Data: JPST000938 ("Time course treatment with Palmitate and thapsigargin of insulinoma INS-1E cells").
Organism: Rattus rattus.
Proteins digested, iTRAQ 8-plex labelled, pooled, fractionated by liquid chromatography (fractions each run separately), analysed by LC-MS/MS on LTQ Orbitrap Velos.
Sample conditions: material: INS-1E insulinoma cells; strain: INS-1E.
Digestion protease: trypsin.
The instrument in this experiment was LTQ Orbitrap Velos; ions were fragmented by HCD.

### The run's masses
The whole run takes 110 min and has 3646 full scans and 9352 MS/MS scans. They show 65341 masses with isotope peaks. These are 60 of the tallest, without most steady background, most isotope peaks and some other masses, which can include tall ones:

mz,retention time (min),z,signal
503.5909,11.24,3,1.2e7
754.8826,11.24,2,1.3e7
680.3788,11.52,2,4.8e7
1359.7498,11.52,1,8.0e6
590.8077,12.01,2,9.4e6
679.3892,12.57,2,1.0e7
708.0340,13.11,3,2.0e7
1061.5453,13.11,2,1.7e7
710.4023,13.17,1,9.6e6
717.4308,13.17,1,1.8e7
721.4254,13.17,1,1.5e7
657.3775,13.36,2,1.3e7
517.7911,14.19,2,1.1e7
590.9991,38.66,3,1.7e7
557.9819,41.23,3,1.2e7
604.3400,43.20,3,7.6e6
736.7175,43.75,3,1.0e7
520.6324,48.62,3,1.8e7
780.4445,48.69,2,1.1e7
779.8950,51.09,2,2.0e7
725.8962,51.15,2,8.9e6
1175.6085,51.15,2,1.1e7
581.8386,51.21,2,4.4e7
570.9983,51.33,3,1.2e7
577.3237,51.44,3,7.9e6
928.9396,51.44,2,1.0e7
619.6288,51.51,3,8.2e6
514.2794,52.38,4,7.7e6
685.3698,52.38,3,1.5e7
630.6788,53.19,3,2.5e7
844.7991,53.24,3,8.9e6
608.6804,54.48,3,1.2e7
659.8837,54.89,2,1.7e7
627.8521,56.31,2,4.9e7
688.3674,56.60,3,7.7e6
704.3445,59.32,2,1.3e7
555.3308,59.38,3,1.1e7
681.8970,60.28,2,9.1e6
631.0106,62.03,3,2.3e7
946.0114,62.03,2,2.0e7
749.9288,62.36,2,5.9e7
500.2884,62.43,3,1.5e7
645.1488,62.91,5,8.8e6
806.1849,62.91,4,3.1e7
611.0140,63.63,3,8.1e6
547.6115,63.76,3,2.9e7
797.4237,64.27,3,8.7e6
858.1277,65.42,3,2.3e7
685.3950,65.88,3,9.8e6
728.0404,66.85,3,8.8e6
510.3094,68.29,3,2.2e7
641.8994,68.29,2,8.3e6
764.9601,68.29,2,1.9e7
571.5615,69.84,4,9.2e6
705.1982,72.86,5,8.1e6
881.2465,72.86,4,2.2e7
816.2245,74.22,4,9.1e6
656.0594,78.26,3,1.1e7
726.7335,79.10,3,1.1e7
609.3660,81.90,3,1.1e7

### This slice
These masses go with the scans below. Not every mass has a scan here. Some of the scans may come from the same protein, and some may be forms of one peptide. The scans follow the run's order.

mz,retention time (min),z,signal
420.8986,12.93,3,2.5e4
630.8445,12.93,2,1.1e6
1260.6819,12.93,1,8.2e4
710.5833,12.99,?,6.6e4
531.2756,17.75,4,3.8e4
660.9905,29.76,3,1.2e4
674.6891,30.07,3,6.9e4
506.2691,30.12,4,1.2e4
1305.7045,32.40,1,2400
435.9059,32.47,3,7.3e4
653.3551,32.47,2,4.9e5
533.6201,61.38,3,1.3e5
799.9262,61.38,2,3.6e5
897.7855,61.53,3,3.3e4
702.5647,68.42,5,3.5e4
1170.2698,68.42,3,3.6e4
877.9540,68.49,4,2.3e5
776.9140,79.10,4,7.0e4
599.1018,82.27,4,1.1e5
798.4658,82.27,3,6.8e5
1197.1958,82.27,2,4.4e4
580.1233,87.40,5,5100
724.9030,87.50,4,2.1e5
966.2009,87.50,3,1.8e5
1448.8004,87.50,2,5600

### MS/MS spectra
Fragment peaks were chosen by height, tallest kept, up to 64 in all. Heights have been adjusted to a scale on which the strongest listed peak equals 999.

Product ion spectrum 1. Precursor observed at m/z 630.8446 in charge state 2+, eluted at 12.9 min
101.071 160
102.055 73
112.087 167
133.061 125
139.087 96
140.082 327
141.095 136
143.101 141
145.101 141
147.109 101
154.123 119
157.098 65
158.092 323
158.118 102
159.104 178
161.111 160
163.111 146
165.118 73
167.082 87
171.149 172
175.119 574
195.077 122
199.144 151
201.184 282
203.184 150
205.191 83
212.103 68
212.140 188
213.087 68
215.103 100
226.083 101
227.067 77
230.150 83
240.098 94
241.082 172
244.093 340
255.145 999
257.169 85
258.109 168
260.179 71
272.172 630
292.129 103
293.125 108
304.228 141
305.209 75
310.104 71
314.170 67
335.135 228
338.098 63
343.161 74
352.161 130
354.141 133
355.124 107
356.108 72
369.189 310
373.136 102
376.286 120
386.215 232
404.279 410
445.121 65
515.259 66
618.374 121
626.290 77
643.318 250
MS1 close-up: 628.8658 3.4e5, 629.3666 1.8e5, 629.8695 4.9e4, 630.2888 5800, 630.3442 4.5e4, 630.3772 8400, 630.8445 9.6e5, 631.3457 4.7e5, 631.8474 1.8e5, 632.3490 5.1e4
Peak labels: y1+ +R 175.119; y2+ +P 272.172; y3+ +N 386.215; y4+ +E 515.259; y5+ +Q 643.318; b1+ +(+304.21)-V 404.279; b3+ +VD 618.374; y1-NH3+ 158.092; y2-NH3+ 255.145; y3-NH3+ 369.189; y5-NH3+ 626.290; a1+ 376.286; internal-VDQ 343.161; internal-DQE-H2O 355.124; internal-DQE 373.136; imm Q 101.071; imm E 102.055; imm R-NH3 112.087; tag ion 305.209
Proposed peptide: (+304.21)-VVDQENPR - 0.99
Source protein: Vacuolar protein sorting 13 homolog A (Vps13a, A0A8I5ZVN0, Rattus norvegicus)

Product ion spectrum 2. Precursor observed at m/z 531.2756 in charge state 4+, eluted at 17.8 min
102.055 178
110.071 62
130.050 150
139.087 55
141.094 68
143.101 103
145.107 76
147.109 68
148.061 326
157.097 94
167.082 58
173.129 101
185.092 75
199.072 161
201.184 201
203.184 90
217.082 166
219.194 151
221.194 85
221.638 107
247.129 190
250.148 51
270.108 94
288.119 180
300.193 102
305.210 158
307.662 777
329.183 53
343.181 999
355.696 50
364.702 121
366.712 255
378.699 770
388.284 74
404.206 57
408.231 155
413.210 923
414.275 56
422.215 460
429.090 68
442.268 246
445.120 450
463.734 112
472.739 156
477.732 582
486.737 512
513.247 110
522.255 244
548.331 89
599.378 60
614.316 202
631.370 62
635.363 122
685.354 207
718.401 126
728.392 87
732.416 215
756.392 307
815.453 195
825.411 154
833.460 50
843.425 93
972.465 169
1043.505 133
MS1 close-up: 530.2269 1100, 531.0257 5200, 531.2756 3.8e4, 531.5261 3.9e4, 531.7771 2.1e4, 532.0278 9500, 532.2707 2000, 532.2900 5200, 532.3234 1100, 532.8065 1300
Peak labels: y1+ +E 148.061; y2+ +V 247.129; b1+ +(+304.21)-H 442.268; b1++ 221.638; b2++ +G 250.148; b3+ +D 614.316; b3++ 307.662; b4+ +A 685.354; b4++ 343.181; b5+ +A 756.392; b5++ 378.699; b6+ +S 843.425; b6++ 422.215; b7+ +E 972.465; b7++ 486.737; b8+ +A 1043.505; b8++ 522.255; y1-H2O+ 130.050; b6-H2O+ 825.411; b6-H2O++ 413.210; b7-H2O++ 477.732; b8-H2O++ 513.247; a1+ 414.275; a5+ 728.392; internal-PS-CO 157.097; internal-PS-H2O 167.082; internal-PS 185.092; internal-SE-H2O 199.072; internal-SE 217.082; internal-ASE-H2O 270.108; internal-ASE 288.119; internal-K(+304.21)D 548.331; internal-SK(+304.21)D 635.363; internal-PSK(+304.21)D 732.416; internal-PSK(+304.21)DT 833.460; imm E 102.055; imm H 110.071; tag ion 305.210
Proposed peptide: (+304.21)-HGDAASEAPSK(+304.21)DTVE - 0.99
Source protein: Chromogranin-A (Chga, P10354, Rattus norvegicus)

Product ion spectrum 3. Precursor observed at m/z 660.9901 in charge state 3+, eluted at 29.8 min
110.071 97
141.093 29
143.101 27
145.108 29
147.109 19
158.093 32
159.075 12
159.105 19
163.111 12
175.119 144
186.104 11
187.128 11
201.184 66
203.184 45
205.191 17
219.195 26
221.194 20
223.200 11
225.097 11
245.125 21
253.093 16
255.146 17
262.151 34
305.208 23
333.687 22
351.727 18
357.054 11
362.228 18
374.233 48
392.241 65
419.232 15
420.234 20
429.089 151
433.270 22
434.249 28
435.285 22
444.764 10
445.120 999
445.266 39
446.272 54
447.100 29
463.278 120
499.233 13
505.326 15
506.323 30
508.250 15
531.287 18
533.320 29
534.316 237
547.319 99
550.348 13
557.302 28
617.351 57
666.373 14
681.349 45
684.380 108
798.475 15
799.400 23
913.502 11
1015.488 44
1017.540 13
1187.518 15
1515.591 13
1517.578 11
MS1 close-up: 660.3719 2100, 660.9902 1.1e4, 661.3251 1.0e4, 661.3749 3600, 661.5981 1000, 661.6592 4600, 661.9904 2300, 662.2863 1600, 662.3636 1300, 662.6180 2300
Peak labels: y1+ +R 175.119; y2+ +S 262.151; y4+ +AL 446.272; y5+ +T 547.319; y6+ +H 684.380; y7+ +D 799.400; y9+ +SE 1015.488; y9++ 508.250; y11+ +GN(+0.98) 1187.518; b1+ +(+304.21)-S 392.241; b2+ +A 463.278; b3+ +A 534.316; b4+ +M(+15.99) 681.349; y1-NH3+ 158.093; y2-NH3+ 245.125; y6-H2O+ 666.373; y6-H2O++ 333.687; y9-H2O++ 499.233; b2-H2O+ 445.266; b4-CH4SO+ 617.351; a2+ 435.285; a3+ 506.323; imm H 110.071; tag ion 305.208
Proposed peptide: (+304.21)-SAAM(+15.99)LGN(+0.98)SEDHTALSR - 0.90
Source protein: Sorting nexin-2 (Snx2, F7ENB2, Rattus norvegicus)

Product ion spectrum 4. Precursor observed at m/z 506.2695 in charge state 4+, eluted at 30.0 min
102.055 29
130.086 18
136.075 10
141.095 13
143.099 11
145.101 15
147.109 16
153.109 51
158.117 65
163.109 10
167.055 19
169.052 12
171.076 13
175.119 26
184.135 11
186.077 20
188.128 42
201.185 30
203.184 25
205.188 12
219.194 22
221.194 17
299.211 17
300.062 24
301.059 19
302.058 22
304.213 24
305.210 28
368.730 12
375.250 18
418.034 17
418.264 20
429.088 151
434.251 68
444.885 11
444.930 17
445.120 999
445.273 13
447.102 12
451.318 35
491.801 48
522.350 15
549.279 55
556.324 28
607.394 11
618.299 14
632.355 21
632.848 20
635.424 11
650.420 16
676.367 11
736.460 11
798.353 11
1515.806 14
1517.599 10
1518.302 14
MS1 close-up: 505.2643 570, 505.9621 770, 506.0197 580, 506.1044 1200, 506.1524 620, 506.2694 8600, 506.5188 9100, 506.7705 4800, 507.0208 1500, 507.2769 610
Peak labels: y1+ +R 175.119; y2++ +K(+304.21) 304.213; y3+ +E 736.460; y3++ 368.730; y4++ +V 418.264; y5++ +F 491.801; y6++ +E 556.324; b1+ +(+304.21)-E 434.251; b2+ +D 549.279; b3-H2O+ 618.299; imm E 102.055; tag ion 305.210
Proposed peptide: (+304.21)-EDSSSTEFVEK(+304.21)R - 0.90
Source protein: Sorting nexin-2 (Snx2, F7ENB2, Rattus norvegicus)

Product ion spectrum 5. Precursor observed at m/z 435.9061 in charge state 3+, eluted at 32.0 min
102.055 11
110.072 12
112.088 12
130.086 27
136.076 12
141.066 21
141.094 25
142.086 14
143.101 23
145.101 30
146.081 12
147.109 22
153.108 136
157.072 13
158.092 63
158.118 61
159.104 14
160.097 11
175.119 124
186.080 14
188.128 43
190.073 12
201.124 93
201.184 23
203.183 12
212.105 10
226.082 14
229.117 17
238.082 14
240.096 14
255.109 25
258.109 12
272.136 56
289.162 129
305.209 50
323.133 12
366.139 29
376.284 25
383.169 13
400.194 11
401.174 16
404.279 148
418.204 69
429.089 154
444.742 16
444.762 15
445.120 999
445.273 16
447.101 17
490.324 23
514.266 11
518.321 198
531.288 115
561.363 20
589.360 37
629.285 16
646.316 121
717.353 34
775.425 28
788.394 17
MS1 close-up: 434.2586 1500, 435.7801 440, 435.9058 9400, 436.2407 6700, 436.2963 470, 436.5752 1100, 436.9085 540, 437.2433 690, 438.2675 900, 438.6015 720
Peak labels: y1+ +R 175.119; y2+ +N 289.162; y3+ +E 418.204; y4+ +I 531.288; y5+ +D 646.316; y6+ +A 717.353; y7+ +A 788.394; b1+ +(+304.21)-V 404.279; b2+ +N 518.321; b3+ +A 589.360; b5+ +AD 775.425; y1-NH3+ 158.092; y2-NH3+ 272.136; y3-H2O+ 400.194; y3-NH3+ 401.174; y4-NH3+ 514.266; y5-NH3+ 629.285; a1+ 376.284; a2+ 490.324; a3+ 561.363; internal-AAD 258.109; imm E 102.055; imm R-NH3 112.088; tag ion 305.209
Proposed peptide: (+304.21)-VNAADIENR - 0.99
Source protein: Tyrosine-protein phosphatase non-receptor type 6 (Ptpn6, P81718, Rattus norvegicus)

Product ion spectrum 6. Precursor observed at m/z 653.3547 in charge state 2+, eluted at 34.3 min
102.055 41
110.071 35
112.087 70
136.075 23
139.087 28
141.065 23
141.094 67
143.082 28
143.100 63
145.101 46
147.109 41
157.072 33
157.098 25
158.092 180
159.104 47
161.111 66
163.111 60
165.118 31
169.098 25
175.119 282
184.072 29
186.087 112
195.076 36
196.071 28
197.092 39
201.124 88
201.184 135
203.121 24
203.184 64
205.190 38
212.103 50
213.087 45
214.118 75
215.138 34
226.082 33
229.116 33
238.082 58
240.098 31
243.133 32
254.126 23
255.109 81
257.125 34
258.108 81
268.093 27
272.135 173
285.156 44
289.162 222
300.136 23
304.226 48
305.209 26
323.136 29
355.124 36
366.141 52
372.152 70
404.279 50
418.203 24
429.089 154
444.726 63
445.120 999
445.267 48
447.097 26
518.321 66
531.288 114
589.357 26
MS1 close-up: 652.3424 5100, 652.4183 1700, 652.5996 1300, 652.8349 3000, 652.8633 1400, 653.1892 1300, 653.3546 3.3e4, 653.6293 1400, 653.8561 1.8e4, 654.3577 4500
Same neutral mass as scan 5, at another charge, but 2 min later. Shared peaks include that scan's b1+, b2+, b3+, y1+, y2+, y3+ and y4+.
Peak labels: y1+ +R 175.119; y2+ +N 289.162; y3+ +E 418.203; y4+ +I 531.288; b1+ +(+304.21)-V 404.279; b2+ +N 518.321; b3+ +A 589.357; y1-NH3+ 158.092; y2-NH3+ 272.135; internal-NAA 257.125; internal-AAD 258.108; internal-NAAD 372.152; imm E 102.055; imm R-NH3 112.087; tag ion 305.209
Proposed peptide: (+304.21)-VNAADIENR - 0.99
Source protein: Tyrosine-protein phosphatase non-receptor type 6 (Ptpn6, P81718, Rattus norvegicus)

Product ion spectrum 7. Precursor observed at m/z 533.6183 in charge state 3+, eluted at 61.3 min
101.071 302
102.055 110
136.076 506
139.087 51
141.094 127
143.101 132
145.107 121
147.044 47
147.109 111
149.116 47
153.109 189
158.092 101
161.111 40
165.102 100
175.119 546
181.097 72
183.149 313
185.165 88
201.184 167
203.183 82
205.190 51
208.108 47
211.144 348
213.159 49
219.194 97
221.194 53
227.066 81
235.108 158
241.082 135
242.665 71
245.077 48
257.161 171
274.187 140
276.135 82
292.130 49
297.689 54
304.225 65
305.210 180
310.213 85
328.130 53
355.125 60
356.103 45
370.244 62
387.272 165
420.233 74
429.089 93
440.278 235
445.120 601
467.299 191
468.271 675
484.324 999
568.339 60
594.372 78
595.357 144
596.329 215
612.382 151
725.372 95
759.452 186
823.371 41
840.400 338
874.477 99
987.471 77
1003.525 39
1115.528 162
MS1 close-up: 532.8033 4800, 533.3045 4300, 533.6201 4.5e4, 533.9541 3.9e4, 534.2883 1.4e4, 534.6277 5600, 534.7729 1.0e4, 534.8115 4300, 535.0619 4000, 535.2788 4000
Peak labels: y1+ +R 175.119; y2+ +V 274.187; y3+ +L 387.272; y4+ +P 484.324; y4++ 242.665; y5+ +Q 612.382; y6+ +F 759.452; y7+ +D 874.477; y8+ +E 1003.525; b1+ +(+304.21)-Y 468.271; b2+ +Q 596.329; b3+ +E 725.372; b4+ +D 840.400; b5+ +F 987.471; b6+ +Q 1115.528; y1-NH3+ 158.092; y2-NH3+ 257.161; y3-NH3+ 370.244; y4-NH3+ 467.299; y5-NH3+ 595.357; b4-NH3+ 823.371; a1+ 440.278; a2+ 568.339; internal-PL-CO 183.149; internal-LV-CO 185.165; internal-PL 211.144; internal-LV 213.159; internal-ED-H2O 227.066; internal-ED 245.077; internal-FQ 276.135; internal-PLV 310.213; imm Q 101.071; imm E 102.055; imm Y 136.076; tag ion 305.210
Proposed peptide: (+304.21)-YQEDFQPLVR - 0.99
Source protein: Queuine tRNA-ribosyltransferase accessory subunit 2 (Qtrt2, A0A1W2Q6P4, Rattus norvegicus)

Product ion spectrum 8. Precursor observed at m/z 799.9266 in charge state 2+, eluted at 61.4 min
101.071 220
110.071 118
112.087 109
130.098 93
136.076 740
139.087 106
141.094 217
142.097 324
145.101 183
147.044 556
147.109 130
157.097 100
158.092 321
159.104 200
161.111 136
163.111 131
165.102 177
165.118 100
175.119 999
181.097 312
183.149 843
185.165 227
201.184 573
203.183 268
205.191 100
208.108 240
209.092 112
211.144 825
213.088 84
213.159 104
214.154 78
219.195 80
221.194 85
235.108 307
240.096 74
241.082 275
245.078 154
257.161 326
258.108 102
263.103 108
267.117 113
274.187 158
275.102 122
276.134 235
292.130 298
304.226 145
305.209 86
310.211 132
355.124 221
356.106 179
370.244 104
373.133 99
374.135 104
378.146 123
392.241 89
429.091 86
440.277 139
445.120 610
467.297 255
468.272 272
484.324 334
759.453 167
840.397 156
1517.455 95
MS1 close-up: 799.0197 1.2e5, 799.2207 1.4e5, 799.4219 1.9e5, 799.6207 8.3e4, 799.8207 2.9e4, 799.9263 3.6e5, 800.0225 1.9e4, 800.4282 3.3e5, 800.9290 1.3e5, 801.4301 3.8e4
The same neutral mass as scan 7, in a different charge state and at about the same time. Shared peaks include scan 7's b1+, b4+, y1+, y2+, y4+ and y6+.
Peak labels: y1+ +R 175.119; y2+ +V 274.187; y4+ +PL 484.324; y6+ +FQ 759.453; b1+ +(+304.21)-Y 468.272; b4+ +QED 840.397; y1-NH3+ 158.092; y2-NH3+ 257.161; y3-NH3+ 370.244; y4-NH3+ 467.297; a1+ 440.277; internal-PLV 310.211; internal-QED-H2O 355.124; internal-QED 373.133; imm Q 101.071; imm R-NH3 112.087; imm Y 136.076; tag ion 305.209
Proposed peptide: (+304.21)-YQEDFQPLVR - 0.99
Source protein: Queuine tRNA-ribosyltransferase accessory subunit 2 (Qtrt2, A0A1W2Q6P4, Rattus norvegicus)

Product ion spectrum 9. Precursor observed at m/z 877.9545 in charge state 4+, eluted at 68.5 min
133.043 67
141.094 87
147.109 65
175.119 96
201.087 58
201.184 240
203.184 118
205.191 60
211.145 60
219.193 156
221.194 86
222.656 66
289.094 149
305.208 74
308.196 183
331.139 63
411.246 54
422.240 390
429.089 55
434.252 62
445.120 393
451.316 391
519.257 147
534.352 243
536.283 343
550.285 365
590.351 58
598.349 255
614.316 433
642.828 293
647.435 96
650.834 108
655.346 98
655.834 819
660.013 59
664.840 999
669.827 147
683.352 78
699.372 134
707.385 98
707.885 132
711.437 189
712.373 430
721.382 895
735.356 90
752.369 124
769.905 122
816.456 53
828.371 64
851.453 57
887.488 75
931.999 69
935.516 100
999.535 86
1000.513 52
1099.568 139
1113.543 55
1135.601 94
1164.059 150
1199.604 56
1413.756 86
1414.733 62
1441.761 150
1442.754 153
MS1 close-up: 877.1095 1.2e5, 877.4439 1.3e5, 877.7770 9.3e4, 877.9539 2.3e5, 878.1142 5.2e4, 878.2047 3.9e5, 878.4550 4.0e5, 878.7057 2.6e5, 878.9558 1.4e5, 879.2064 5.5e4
Peak labels: y1+ +K(+304.21) 451.316; y2+ +M(+15.99) 598.349; y3+ +L 711.437; y5+ +C(+57.02)Q 999.535; y7+ +AE 1199.604; b1+ +(+304.21)-E 434.252; b2+ +R 590.351; b4+ +PE 816.456; b5+ +A 887.488; b7+ +PD 1099.568; b7++ 550.285; b8++ +Q 614.316; b9++ +T 664.840; b10+ +L 1441.761; b10++ 721.382; b11++ +P 769.905; b14++ +PLN 931.999; y2-CH4SO+ 534.352; y3-CH4SO+ 647.435; y5-CH4SO+ 935.516; y7-CH4SO+ 1135.601; b9-H2O++ 655.834; b10-H2O++ 712.373; a10+ 1413.756; internal-EA 201.087; internal-LP 211.145; internal-C(+57.02)Q 289.094; internal-LPP 308.196; internal-PPLN 422.240; internal-PPLNN 536.283; internal-PPLNNF 683.352; imm C(cam) 133.043; tag ion 305.208; b10+ isotope 1442.754
Proposed peptide: (+304.21)-ERPEAPDQTLPPLNNFSVAEC(+57.02)QLM(+15.99)K(+304.21) - 0.99
Source protein: RAC-beta serine/threonine-protein kinase (Akt2, P47197, Rattus norvegicus)

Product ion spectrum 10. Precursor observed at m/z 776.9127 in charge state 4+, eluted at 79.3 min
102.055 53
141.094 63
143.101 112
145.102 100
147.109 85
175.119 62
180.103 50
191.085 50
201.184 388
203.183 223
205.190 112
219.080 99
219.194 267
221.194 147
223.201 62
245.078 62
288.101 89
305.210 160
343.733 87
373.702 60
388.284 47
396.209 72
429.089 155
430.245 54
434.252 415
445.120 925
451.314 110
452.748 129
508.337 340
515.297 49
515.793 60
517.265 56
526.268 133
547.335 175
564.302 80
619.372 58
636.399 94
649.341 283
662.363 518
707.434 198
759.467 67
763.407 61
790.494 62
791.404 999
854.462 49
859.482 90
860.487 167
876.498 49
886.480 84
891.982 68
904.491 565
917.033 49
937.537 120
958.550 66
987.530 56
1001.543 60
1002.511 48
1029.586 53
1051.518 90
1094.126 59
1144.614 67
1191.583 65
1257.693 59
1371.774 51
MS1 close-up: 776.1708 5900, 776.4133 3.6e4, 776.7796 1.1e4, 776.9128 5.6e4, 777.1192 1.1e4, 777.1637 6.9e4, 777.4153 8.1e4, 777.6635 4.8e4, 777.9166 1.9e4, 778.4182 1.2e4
Peak labels: y1+ +K(+304.21) 451.314; y2+ +G 508.337; y3+ +Q 636.399; y4+ +A 707.434; y5+ +M(+15.99) 854.462; y6+ +F 1001.543; y10++ 891.982; b1+ +(+304.21)-E 434.252; b2+ +L 547.335; b3+ +D 662.363; b4+ +E 791.404; b5+ +L 904.491; b6+ +M(+15.99) 1051.518; y3-NH3+ 619.372; y6-CH4SO+ 937.537; b5-H2O+ 886.480; b6-CH4SO+ 987.530; b8-H2O+ 1191.583; a4+ 763.407; a5+ 876.498; internal-M(+15.99)A-CO 191.085; internal-M(+15.99)A 219.080; internal-DE 245.078; imm E 102.055; tag ion 305.210
Proposed peptide: (+304.21)-ELDELM(+15.99)ASLSDFK(+304.21)FM(+15.99)AQGK(+304.21) - 0.99
Source protein: Paxillin (Pxn, Q66H76, Rattus norvegicus)

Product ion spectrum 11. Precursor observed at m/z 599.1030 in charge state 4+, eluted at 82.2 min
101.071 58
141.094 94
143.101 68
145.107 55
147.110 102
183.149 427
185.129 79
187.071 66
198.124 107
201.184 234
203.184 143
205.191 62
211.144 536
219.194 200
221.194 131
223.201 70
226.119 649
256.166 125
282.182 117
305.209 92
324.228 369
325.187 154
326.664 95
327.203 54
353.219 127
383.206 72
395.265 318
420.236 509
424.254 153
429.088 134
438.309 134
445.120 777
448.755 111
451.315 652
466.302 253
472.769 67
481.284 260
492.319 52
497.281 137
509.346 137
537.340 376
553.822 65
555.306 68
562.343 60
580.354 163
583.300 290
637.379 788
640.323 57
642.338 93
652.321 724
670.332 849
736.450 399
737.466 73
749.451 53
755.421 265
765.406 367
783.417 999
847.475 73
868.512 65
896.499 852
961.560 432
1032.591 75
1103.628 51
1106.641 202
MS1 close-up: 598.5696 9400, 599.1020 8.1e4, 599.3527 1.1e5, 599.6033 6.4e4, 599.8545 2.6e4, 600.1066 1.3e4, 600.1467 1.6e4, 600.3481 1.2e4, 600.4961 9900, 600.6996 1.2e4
Peak labels: y1+ +K(+304.21) 451.315; y2+ +E 580.354; y3+ +G 637.379; y4+ +V 736.450; y6+ +PQ 961.560; y6++ 481.284; y7+ +A 1032.591; y8+ +A 1103.628; y12++ 749.451; b1+ +(+304.21)-D 420.236; b2+ +Y 583.300; b3+ +S 670.332; b4+ +L 783.417; b5+ +L 896.499; b7+ +PL 1106.641; y2-H2O+ 562.343; y5-NH3+ 847.475; y6-NH3++ 472.769; b3-H2O+ 652.321; b4-H2O+ 765.406; a2+ 555.306; a3+ 642.338; a4+ 755.421; a5+ 868.512; internal-LP-CO 183.149; internal-LA 185.129; internal-GE 187.071; internal-PQ-CO 198.124; internal-LP 211.144; internal-PQ 226.119; internal-LAA 256.166; internal-LLP 324.228; internal-PQV 325.187; internal-LAAA 327.203; internal-PLLA 395.265; internal-PLLAA 466.302; internal-PLLAAA 537.340; imm Q 101.071; tag ion 305.209; y4+ isotope 737.466
Proposed peptide: (+304.21)-DYSLLPLLAAAPQVGEK(+304.21) - 0.99
Source protein: Coilin (Coil, A0ABK0LLE4, Rattus norvegicus)

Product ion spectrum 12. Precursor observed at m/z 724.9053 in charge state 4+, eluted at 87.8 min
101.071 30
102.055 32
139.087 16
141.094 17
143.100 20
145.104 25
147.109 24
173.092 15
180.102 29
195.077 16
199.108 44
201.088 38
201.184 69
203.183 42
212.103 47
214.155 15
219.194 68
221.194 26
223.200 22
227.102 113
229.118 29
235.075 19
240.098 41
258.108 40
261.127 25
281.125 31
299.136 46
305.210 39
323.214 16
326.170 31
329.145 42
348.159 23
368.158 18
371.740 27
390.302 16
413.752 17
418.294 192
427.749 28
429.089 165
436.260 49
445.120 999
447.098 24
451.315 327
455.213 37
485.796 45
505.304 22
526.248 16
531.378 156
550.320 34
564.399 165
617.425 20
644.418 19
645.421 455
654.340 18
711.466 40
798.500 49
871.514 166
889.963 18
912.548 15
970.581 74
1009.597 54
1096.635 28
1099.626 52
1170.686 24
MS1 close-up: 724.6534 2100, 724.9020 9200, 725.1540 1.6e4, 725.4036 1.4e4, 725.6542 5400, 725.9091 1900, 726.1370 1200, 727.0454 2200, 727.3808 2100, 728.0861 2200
Peak labels: y1+ +K(+304.21) 451.315; y2+ +I 564.399; y3+ +F 711.466; y4+ +S 798.500; y5+ +N 912.548; y6+ +P 1009.597; y6++ 505.304; y7+ +S 1096.635; b1+ +(+304.21)-L 418.294; b2+ +L 531.378; b3+ +N 645.421; b5+ +PE 871.514; b6+ +V 970.581; b7+ +E 1099.626; a1+ 390.302; a3+ 617.425; internal-EA-CO 173.092; internal-PE-CO 199.108; internal-EA 201.088; internal-NP 212.103; internal-PE 227.102; internal-EV 229.118; internal-M(+15.99)S 235.075; internal-EQ-H2O 240.098; internal-EQ 258.108; internal-LM(+15.99) 261.127; internal-SPN-H2O 281.125; internal-SPN 299.136; internal-PEV 326.170; internal-AEQ 329.145; internal-LM(+15.99)S 348.159; internal-PEVE 455.213; internal-PEVEA 526.248; imm Q 101.071; imm E 102.055; tag ion 305.210
Proposed peptide: (+304.21)-LLNPEVEAEQILM(+15.99)SPNSFIK(+304.21) - 0.99
Source protein: Nuclear pore membrane glycoprotein 210 (Nup210, P11654, Rattus norvegicus)

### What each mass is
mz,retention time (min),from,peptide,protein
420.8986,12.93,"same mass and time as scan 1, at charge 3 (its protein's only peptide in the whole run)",(+304.21)-VVDQENPR,Vps13a (rests on one peptide)
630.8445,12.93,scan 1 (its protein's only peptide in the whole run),(+304.21)-VVDQENPR,Vps13a (rests on one peptide)
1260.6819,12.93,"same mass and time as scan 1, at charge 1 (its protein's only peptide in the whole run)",(+304.21)-VVDQENPR,Vps13a (rests on one peptide)
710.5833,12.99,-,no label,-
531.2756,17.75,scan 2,(+304.21)-HGDAASEAPSK(+304.21)DTVE,Chga
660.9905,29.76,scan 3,(+304.21)-SAAM(+15.99)LGN(+0.98)SEDHTALSR,Snx2
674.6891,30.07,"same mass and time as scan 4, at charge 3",(+304.21)-EDSSSTEFVEK(+304.21)R,Snx2
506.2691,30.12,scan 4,(+304.21)-EDSSSTEFVEK(+304.21)R,Snx2
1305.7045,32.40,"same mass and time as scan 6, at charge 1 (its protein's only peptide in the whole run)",(+304.21)-VNAADIENR,Ptpn6 (rests on one peptide)
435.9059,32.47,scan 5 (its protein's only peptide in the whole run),(+304.21)-VNAADIENR,Ptpn6 (rests on one peptide)
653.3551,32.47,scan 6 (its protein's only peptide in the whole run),(+304.21)-VNAADIENR,Ptpn6 (rests on one peptide)
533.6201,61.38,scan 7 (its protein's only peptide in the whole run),(+304.21)-YQEDFQPLVR,Qtrt2 (rests on one peptide)
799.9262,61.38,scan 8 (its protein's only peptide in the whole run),(+304.21)-YQEDFQPLVR,Qtrt2 (rests on one peptide)
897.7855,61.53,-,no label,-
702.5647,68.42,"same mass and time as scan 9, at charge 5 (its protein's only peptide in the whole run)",(+304.21)-ERPEAPDQTLPPLNNFSVAEC(+57.02)QLM(+15.99)K(+304.21),Akt2 (rests on one peptide)
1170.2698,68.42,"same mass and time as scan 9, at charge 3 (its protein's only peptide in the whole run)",(+304.21)-ERPEAPDQTLPPLNNFSVAEC(+57.02)QLM(+15.99)K(+304.21),Akt2 (rests on one peptide)
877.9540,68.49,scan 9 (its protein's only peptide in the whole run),(+304.21)-ERPEAPDQTLPPLNNFSVAEC(+57.02)QLM(+15.99)K(+304.21),Akt2 (rests on one peptide)
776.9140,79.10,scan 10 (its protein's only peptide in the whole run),(+304.21)-ELDELM(+15.99)ASLSDFK(+304.21)FM(+15.99)AQGK(+304.21),Pxn (rests on one peptide)
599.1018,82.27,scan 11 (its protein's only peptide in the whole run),(+304.21)-DYSLLPLLAAAPQVGEK(+304.21),Coil (rests on one peptide)
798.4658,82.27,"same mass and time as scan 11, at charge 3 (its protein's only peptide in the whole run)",(+304.21)-DYSLLPLLAAAPQVGEK(+304.21),Coil (rests on one peptide)
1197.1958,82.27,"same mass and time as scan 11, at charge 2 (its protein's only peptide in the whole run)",(+304.21)-DYSLLPLLAAAPQVGEK(+304.21),Coil (rests on one peptide)
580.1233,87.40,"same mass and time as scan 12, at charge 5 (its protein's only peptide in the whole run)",(+304.21)-LLNPEVEAEQILM(+15.99)SPNSFIK(+304.21),Nup210 (rests on one peptide)
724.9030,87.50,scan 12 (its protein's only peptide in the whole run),(+304.21)-LLNPEVEAEQILM(+15.99)SPNSFIK(+304.21),Nup210 (rests on one peptide)
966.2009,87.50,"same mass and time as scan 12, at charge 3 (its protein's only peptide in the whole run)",(+304.21)-LLNPEVEAEQILM(+15.99)SPNSFIK(+304.21),Nup210 (rests on one peptide)
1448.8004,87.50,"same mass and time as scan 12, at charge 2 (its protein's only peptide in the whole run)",(+304.21)-LLNPEVEAEQILM(+15.99)SPNSFIK(+304.21),Nup210 (rests on one peptide)

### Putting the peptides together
- Scans 3 and 4: 2 peptides of Sorting nexin-2 (Snx2, F7ENB2, Rattus norvegicus). These scans cover residues 224-235 and 347-362 of its 523 residues.